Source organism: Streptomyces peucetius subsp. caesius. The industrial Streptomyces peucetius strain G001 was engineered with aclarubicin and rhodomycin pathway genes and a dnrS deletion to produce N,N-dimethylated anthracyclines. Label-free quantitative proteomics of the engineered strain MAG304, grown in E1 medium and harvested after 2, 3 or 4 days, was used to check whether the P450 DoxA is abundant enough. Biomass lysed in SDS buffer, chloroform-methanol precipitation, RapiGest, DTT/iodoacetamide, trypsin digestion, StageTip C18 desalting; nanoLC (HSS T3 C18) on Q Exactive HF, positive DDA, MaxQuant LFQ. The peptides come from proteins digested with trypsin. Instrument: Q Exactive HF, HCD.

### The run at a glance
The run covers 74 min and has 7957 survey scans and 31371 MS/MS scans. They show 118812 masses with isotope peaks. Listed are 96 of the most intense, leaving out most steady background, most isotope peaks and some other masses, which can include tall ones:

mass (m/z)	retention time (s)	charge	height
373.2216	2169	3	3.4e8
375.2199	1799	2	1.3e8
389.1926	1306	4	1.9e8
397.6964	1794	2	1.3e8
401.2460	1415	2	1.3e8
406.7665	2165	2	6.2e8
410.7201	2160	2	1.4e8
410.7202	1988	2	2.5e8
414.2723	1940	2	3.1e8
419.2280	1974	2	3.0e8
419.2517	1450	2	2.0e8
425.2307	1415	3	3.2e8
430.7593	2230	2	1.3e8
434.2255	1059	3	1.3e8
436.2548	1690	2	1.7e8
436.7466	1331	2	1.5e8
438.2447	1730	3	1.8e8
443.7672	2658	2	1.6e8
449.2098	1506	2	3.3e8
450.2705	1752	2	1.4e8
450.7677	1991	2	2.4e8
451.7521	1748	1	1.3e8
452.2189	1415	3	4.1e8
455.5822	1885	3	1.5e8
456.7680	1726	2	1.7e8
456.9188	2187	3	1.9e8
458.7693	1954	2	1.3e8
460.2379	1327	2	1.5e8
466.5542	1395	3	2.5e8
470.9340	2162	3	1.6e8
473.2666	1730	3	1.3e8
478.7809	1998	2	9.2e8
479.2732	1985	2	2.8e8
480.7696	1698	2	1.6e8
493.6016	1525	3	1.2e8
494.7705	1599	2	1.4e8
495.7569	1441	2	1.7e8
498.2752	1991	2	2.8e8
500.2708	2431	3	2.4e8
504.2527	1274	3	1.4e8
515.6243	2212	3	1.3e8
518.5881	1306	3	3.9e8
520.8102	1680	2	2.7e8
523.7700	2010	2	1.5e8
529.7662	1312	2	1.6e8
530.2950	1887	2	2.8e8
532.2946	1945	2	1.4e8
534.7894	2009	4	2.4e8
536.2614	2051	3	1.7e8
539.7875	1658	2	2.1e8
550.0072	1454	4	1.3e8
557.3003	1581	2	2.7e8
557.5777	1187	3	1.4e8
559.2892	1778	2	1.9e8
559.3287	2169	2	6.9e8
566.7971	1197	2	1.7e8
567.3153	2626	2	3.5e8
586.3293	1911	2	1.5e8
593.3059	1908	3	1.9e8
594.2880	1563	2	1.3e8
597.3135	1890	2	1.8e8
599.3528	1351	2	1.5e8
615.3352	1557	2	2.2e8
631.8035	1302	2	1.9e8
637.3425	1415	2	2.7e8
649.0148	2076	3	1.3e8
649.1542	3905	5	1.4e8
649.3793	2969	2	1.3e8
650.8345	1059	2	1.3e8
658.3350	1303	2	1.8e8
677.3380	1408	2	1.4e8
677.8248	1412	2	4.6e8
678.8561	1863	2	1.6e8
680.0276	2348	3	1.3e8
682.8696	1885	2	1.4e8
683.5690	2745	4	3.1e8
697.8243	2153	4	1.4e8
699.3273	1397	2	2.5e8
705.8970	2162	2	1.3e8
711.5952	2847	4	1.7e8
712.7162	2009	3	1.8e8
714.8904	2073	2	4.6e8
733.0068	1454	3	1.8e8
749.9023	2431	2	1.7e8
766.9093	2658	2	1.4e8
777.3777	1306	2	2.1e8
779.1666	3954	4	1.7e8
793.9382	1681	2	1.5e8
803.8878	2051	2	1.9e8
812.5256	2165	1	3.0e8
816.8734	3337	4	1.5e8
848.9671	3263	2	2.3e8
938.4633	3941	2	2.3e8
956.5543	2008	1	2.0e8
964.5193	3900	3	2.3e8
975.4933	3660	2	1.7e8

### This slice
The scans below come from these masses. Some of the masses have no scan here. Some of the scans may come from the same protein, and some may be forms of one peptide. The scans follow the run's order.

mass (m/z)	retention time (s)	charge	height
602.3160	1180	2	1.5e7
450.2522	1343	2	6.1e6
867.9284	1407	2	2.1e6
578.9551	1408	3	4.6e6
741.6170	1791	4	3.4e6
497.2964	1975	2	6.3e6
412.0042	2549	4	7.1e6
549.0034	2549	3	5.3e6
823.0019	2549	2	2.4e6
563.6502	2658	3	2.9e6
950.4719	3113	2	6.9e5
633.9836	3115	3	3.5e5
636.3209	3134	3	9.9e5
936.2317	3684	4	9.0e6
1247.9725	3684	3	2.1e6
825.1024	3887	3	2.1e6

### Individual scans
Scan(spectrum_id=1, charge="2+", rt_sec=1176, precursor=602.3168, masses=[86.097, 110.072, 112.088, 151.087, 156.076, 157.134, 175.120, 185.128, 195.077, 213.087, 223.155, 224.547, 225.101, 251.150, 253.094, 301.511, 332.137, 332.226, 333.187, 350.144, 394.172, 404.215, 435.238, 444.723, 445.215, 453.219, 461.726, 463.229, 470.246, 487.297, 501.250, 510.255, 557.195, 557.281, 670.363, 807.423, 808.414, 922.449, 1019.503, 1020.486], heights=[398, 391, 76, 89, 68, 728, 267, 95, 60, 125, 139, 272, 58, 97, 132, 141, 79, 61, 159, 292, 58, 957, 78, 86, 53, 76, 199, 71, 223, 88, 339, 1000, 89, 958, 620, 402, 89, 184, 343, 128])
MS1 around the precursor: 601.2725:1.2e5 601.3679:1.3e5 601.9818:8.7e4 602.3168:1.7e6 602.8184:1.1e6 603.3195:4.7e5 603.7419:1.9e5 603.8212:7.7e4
Peak assignments: 175.120 -> y1 | 333.187 -> y3 | 470.246 -> y4 | 557.281 -> y5 | 670.363 -> y6 | 807.423 -> y7 | 404.215 -> y7^2+ | 922.449 -> y8 | 461.726 -> y8^2+ | 1019.503 -> y9 | 510.255 -> y9^2+ | 185.128 -> b2 | 453.219 -> y4-NH3 | 501.250 -> y9-H2O^2+ | 157.134 -> a2 | 213.087 -> internal PD | 223.155 -> internal HI-CO | 251.150 -> internal HI | 253.094 -> internal DH | 350.144 -> internal PDH | 463.229 -> internal IPDH | 86.097 -> Imm-L/I | 110.072 -> Imm-H | 112.088 -> Imm-R-NH3
Best candidate: AIPDHISHGTR (0.99)

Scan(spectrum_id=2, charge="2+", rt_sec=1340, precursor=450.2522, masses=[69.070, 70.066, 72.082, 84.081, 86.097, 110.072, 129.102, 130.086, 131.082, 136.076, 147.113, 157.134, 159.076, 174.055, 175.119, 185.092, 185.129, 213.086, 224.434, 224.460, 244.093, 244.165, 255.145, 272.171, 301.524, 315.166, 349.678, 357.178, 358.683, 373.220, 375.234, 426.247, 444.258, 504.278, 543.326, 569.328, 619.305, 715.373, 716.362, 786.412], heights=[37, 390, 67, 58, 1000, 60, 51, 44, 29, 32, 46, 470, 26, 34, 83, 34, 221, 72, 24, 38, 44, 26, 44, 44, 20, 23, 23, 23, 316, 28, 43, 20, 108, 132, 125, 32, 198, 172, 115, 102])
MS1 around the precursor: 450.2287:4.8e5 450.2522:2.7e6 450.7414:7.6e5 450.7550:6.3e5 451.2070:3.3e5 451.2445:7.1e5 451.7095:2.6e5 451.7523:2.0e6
Peak assignments: 175.119 -> y1 | 272.171 -> y2 | 373.220 -> y3 | 444.258 -> y4 | 543.326 -> y5 | 715.373 -> y7 | 786.412 -> y8 | 185.129 -> b2 | 357.178 -> b4 | 255.145 -> y2-NH3 | 426.247 -> y4-H2O | 349.678 -> y7-NH3^2+ | 157.134 -> a2 | 244.093 -> internal AGD | 70.066 -> Imm-P | 72.082 -> Imm-V | 86.097 -> Imm-L/I
Best candidate: IAGDVATPR (0.99)
Protein: Phosphatase (OGH68_12635, A0ABY6I907)

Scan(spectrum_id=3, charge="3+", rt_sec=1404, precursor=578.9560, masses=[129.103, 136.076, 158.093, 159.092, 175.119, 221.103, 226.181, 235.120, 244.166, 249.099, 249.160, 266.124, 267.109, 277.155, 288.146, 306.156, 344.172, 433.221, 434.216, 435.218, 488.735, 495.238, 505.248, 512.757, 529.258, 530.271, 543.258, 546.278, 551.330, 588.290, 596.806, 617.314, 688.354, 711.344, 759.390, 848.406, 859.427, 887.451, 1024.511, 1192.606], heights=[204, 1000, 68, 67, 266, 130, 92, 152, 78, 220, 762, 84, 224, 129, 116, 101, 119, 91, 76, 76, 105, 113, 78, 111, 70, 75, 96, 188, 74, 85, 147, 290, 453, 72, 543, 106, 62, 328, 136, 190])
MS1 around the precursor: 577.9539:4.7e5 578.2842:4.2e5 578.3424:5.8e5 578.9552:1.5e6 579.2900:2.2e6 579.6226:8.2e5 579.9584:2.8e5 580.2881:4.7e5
Peak assignments: 175.119 -> y1 | 546.278 -> y4 | 617.314 -> y5 | 688.354 -> y6 | 759.390 -> y7 | 887.451 -> y8 | 1024.511 -> y9 | 512.757 -> y9^2+ | 1192.606 -> y11 | 596.806 -> y11^2+ | 277.155 -> b2 | 543.258 -> b4 | 711.344 -> b6 | 848.406 -> b7 | 488.735 -> b8^2+ | 158.093 -> y1-NH3 | 344.172 -> y2-NH3 | 529.258 -> y4-NH3 | 588.290 -> y11-NH3^2+ | 249.160 -> a2 | 235.120 -> internal HP | 249.099 -> internal EH-H2O | 266.124 -> internal HQ | 267.109 -> internal EH | 306.156 -> internal HPA | 434.216 -> internal PAHQ | 136.076 -> Imm-Y | 159.092 -> Imm-W
Best candidate: YIEHPAHQAAAGQWR (0.99)
Protein: Dabb family protein (OGH68_17720, A0ABY6I807)

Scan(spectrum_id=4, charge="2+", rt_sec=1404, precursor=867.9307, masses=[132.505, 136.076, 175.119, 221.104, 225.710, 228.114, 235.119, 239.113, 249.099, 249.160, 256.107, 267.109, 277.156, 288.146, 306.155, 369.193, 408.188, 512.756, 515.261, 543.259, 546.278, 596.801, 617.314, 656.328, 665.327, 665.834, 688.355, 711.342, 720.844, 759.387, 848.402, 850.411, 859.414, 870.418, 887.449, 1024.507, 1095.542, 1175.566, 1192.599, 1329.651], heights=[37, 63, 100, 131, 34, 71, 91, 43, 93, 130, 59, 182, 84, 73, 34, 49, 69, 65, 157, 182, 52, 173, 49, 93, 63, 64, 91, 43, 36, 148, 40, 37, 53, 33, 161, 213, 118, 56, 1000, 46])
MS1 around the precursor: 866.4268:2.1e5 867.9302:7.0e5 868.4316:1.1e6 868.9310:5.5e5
The same neutral mass as scan 3, in a different charge state and at about the same time. Shared peaks include scan 3's y5, y6, y7, y8, y9, y9^2+, y11 and y11^2+.
Peak assignments: 175.119 -> y1 | 546.278 -> y4 | 617.314 -> y5 | 688.355 -> y6 | 759.387 -> y7 | 887.449 -> y8 | 1024.507 -> y9 | 512.756 -> y9^2+ | 1095.542 -> y10 | 1192.599 -> y11 | 596.801 -> y11^2+ | 1329.651 -> y12 | 665.327 -> y12^2+ | 277.156 -> b2 | 543.259 -> b4 | 711.342 -> b6 | 848.402 -> b7 | 870.418 -> y8-NH3 | 1175.566 -> y11-NH3 | 720.844 -> y13-H2O^2+ | 249.160 -> a2 | 515.261 -> a4 | 859.414 -> parent-NH3^2+ | 235.119 -> internal HP | 239.113 -> internal EH-CO | 249.099 -> internal EH-H2O | 267.109 -> internal EH | 306.155 -> internal HPA | 136.076 -> Imm-Y | 665.834 -> y12^2+ 13C
Best candidate: YIEHPAHQAAAGQWR (0.99)
Protein: Dabb family protein (OGH68_17720, A0ABY6I807)

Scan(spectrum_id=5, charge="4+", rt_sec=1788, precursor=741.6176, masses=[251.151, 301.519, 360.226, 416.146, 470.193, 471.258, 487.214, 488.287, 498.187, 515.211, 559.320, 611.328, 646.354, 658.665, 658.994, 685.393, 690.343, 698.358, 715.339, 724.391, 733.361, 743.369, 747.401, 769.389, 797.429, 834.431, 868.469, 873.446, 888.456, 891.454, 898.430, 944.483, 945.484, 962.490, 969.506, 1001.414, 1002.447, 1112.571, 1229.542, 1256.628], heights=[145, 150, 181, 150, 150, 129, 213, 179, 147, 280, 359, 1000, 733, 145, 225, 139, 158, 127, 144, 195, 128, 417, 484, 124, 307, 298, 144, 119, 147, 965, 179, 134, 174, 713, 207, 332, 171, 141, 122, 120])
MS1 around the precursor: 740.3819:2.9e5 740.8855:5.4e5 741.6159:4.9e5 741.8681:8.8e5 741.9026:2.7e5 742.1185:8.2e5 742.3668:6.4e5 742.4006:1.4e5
Peak assignments: no ion series assigned
Best candidate: not identified

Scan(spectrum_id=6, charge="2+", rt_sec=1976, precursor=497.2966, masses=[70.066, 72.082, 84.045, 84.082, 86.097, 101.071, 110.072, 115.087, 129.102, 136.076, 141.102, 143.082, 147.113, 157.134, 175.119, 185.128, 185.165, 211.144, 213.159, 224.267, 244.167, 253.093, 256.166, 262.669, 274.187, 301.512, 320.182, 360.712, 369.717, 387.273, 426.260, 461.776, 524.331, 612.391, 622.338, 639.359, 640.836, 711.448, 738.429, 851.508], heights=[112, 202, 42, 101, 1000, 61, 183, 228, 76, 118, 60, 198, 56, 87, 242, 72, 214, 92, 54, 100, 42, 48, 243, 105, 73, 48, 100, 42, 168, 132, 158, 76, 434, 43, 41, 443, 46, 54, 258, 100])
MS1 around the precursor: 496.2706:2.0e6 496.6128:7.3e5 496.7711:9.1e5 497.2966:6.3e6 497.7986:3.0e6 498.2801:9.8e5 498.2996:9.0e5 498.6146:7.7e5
Peak assignments: 175.119 -> y1 | 274.187 -> y2 | 387.273 -> y3 | 524.331 -> y4 | 262.669 -> y4^2+ | 639.359 -> y5 | 320.182 -> y5^2+ | 738.429 -> y6 | 369.717 -> y6^2+ | 851.508 -> y7 | 426.260 -> y7^2+ | 461.776 -> y8^2+ | 143.082 -> b2 | 256.166 -> b3 | 360.712 -> b7^2+ | 622.338 -> y5-NH3 | 115.087 -> a2 | 157.134 -> internal AL-CO | 185.128 -> internal AL | 185.165 -> internal LV-CO | 213.159 -> internal LV | 253.093 -> internal DH | 72.082 -> Imm-V | 86.097 -> Imm-L/I | 110.072 -> Imm-H
Best candidate: AALVDHLVR (0.99)
Protein: Phosphatase (OGH68_12635, A0ABY6I907)

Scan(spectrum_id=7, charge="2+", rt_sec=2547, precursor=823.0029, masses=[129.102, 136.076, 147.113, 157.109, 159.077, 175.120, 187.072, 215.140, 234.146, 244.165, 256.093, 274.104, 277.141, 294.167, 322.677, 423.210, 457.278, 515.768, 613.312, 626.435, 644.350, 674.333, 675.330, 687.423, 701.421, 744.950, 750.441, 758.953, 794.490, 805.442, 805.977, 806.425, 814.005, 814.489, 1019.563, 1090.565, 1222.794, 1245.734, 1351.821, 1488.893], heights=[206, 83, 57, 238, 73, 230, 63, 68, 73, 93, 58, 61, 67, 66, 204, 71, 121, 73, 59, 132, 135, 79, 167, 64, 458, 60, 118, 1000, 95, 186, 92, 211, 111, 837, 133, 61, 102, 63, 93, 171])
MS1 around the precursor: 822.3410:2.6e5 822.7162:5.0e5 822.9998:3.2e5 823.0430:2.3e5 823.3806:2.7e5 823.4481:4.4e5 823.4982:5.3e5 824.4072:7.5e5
Peak assignments: 147.113 -> y1 | 244.165 -> y2 | 626.435 -> y5 | 1222.794 -> y10 | 1351.821 -> y11 | 1488.893 -> y12 | 744.950 -> y12^2+ | 294.167 -> b2 | 423.210 -> b3 | 1019.563 -> b8 | 1245.734 -> b10 | 701.421 -> b11^2+ | 129.102 -> y1-H2O | 277.141 -> b2-NH3 | 814.489 -> parent-NH3^2+
Best candidate: RHEILQLELLRPK (0.99)

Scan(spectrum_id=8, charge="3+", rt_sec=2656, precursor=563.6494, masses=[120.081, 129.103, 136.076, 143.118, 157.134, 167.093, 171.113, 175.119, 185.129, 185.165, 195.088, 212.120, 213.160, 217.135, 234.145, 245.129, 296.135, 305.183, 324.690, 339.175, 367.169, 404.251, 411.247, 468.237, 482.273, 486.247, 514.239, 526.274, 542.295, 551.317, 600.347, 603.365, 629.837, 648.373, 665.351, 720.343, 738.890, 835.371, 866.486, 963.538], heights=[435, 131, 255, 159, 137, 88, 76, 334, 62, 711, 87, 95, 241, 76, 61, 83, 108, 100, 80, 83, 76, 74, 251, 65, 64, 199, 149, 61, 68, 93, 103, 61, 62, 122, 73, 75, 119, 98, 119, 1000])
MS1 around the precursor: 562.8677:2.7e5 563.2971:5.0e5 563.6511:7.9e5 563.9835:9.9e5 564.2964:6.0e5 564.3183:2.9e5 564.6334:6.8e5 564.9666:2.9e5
Peak assignments: 175.119 -> y1 | 411.247 -> y3 | 526.274 -> y4 | 866.486 -> y8 | 963.538 -> y9 | 482.273 -> y9^2+ | 629.837 -> y12^2+ | 665.351 -> y13^2+ | 738.890 -> y14^2+ | 213.160 -> b2 | 185.165 -> a2 | 143.118 -> internal GL-CO | 167.093 -> internal GH-CO | 171.113 -> internal GL | 195.088 -> internal GH | 296.135 -> internal TGH | 120.081 -> Imm-F
Best candidate: VLFATGHPGGLLDVHR (0.99)
Protein: Phosphatase (OGH68_12635, A0ABY6I907)

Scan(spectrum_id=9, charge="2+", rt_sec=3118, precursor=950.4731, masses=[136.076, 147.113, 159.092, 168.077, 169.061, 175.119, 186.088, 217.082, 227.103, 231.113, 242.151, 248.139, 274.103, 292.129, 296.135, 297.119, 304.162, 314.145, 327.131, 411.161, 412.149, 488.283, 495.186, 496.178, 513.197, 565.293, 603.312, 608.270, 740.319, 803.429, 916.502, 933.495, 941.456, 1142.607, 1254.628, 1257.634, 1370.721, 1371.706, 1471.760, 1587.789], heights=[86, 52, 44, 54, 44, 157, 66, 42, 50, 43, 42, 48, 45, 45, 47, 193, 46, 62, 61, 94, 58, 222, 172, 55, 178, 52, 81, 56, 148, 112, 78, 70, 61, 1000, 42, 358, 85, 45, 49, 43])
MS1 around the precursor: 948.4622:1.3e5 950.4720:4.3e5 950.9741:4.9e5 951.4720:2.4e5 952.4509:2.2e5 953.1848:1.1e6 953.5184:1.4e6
Peak assignments: 175.119 -> y1 | 304.162 -> y2 | 488.283 -> y4 | 603.312 -> y5 | 803.429 -> y7 | 916.502 -> y8 | 1142.607 -> y10 | 1257.634 -> y11 | 1370.721 -> y12 | 1471.760 -> y13 | 186.088 -> b2 | 314.145 -> b3 | 168.077 -> b2-H2O | 169.061 -> b2-NH3 | 296.135 -> b3-H2O | 297.119 -> b3-NH3 | 411.161 -> b4-H2O | 412.149 -> b4-NH3 | 513.197 -> b5-NH3 | 740.319 -> b7-H2O | 941.456 -> parent-H2O^2+ | 217.082 -> internal DT | 227.103 -> internal PE
Best candidate: QGQDTIDPELTVDALER (0.99)
Protein: Phosphatase (OGH68_12635, A0ABY6I907)

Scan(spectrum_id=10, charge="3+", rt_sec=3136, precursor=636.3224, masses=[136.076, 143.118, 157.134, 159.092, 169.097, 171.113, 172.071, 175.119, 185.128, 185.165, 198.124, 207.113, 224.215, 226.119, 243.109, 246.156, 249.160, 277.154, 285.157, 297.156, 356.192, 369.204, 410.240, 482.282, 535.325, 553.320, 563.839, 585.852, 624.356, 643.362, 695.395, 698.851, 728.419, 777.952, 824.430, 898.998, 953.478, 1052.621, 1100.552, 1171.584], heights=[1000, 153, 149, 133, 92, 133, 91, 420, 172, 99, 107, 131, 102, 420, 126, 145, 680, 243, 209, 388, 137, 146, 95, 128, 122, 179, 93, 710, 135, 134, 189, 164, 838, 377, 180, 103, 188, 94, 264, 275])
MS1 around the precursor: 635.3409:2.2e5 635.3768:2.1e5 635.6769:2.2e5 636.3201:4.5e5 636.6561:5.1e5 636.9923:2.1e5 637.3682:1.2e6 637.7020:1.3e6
Peak assignments: 175.119 -> y1 | 482.282 -> y4 | 553.320 -> y5 | 624.356 -> y6 | 695.395 -> y7 | 824.430 -> y8 | 953.478 -> y9 | 1100.552 -> y10 | 1171.584 -> y11 | 698.851 -> y13^2+ | 277.154 -> b2 | 249.160 -> a2 | 143.118 -> internal LG-CO | 157.134 -> internal AL-CO | 169.097 -> internal AP | 171.113 -> internal LG | 185.128 -> internal AL | 198.124 -> internal PQ-CO | 226.119 -> internal PQ | 297.156 -> internal APQ | 136.076 -> Imm-Y
Best candidate: LYYAPQAFEEAAALGHR (0.99)

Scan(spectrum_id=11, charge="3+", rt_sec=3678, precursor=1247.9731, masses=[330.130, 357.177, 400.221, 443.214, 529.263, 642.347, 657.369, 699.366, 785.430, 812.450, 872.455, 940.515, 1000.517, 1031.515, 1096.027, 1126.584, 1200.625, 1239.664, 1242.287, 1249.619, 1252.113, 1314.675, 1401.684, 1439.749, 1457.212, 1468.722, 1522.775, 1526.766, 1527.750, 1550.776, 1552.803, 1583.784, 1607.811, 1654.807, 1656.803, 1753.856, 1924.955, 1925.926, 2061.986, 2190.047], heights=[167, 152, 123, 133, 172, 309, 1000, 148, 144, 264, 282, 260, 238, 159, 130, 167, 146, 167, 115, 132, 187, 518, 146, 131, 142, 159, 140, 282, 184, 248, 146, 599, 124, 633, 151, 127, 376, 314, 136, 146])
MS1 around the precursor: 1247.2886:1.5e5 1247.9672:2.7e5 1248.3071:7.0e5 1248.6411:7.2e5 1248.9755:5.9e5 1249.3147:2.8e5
Peak assignments: 657.369 -> y6 | 785.430 -> y7 | 872.455 -> y8 | 1000.517 -> y9 | 1200.625 -> y11 | 1314.675 -> y12 | 1526.766 -> y14 | 1583.784 -> y15 | 1654.807 -> y16 | 1753.856 -> y17 | 1924.955 -> y19 | 2061.986 -> y20 | 1031.515 -> y20^2+ | 2190.047 -> y22 | 1252.113 -> y25^2+ | 1401.684 -> y27^2+ | 1550.776 -> y30^2+ | 400.221 -> b4 | 529.263 -> b5 | 642.347 -> b6 | 699.366 -> b7 | 812.450 -> b8 | 940.515 -> b9 | 1126.584 -> b10 | 1239.664 -> b11 | 1439.749 -> b13 | 1457.212 -> y28-NH3^2+ | 1242.287 -> parent-NH3^3+ | 330.130 -> internal AEE | 443.214 -> internal AEEL
Best candidate: AKAEELGLQWIAEIGAHGNVAGPDNSLQSQPSNAIR (0.99)

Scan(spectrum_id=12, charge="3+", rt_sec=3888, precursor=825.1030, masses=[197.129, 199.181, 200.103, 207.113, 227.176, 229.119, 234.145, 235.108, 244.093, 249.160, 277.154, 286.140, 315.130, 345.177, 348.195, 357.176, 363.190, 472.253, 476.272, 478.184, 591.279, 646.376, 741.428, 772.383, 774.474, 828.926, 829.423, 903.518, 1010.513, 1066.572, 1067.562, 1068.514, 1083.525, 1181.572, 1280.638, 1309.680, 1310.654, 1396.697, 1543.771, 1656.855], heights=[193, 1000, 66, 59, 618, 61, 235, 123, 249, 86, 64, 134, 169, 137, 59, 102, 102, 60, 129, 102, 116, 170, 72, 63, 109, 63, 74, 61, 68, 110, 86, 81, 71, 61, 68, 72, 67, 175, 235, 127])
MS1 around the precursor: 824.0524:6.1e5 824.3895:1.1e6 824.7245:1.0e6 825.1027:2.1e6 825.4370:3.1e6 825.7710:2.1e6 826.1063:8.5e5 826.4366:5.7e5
Peak assignments: 234.145 -> y2 | 363.190 -> y3 | 476.272 -> y4 | 646.376 -> y6 | 774.474 -> y7 | 903.518 -> y8 | 1066.572 -> y9 | 1309.680 -> y11 | 1396.697 -> y12 | 1543.771 -> y13 | 772.383 -> y13^2+ | 1656.855 -> y14 | 828.926 -> y14^2+ | 227.176 -> b2 | 345.177 -> y3-H2O | 199.181 -> a2 | 200.103 -> internal GAA | 207.113 -> internal AY-CO | 229.119 -> internal LD | 235.108 -> internal AY | 244.093 -> internal NE | 249.160 -> internal YL-CO | 277.154 -> internal YL | 286.140 -> internal LDG | 315.130 -> internal DGAA | 357.176 -> internal LDGA | 829.423 -> y14^2+ 13C
Best candidate: ILLDGAAYLFSNEYEKGLIESK (0.99)

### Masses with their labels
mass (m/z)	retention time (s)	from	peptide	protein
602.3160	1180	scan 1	AIPDHISHGTR	-
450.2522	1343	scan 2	IAGDVATPR	Phosphatase (A0ABY6I907)
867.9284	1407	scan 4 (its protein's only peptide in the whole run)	YIEHPAHQAAAGQWR	Dabb family protein (A0ABY6I807) (rests on one peptide)
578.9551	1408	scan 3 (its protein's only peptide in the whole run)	YIEHPAHQAAAGQWR	Dabb family protein (A0ABY6I807) (rests on one peptide)
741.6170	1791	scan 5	not assigned	-
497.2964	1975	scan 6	AALVDHLVR	Phosphatase (A0ABY6I907)
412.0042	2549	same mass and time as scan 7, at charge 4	RHEILQLELLRPK	-
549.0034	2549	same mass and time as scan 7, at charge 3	RHEILQLELLRPK	-
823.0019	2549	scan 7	RHEILQLELLRPK	-
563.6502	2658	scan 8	VLFATGHPGGLLDVHR	Phosphatase (A0ABY6I907)
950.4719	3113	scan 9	QGQDTIDPELTVDALER	Phosphatase (A0ABY6I907)
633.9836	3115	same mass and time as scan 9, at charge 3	QGQDTIDPELTVDALER	Phosphatase (A0ABY6I907)
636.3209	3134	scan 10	LYYAPQAFEEAAALGHR	-
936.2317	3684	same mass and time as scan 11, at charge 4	AKAEELGLQWIAEIGAHGNVAGPDNSLQSQPSNAIR	-
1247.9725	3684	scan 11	AKAEELGLQWIAEIGAHGNVAGPDNSLQSQPSNAIR	-
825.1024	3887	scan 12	ILLDGAAYLFSNEYEKGLIESK	-

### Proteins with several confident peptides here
- Scans 2, 6, 8 and 9: 4 peptides of Phosphatase (OGH68_12635, A0ABY6I907). These scans cover residues 7-15, 18-26, 77-93 and 108-123 of its 261 residues.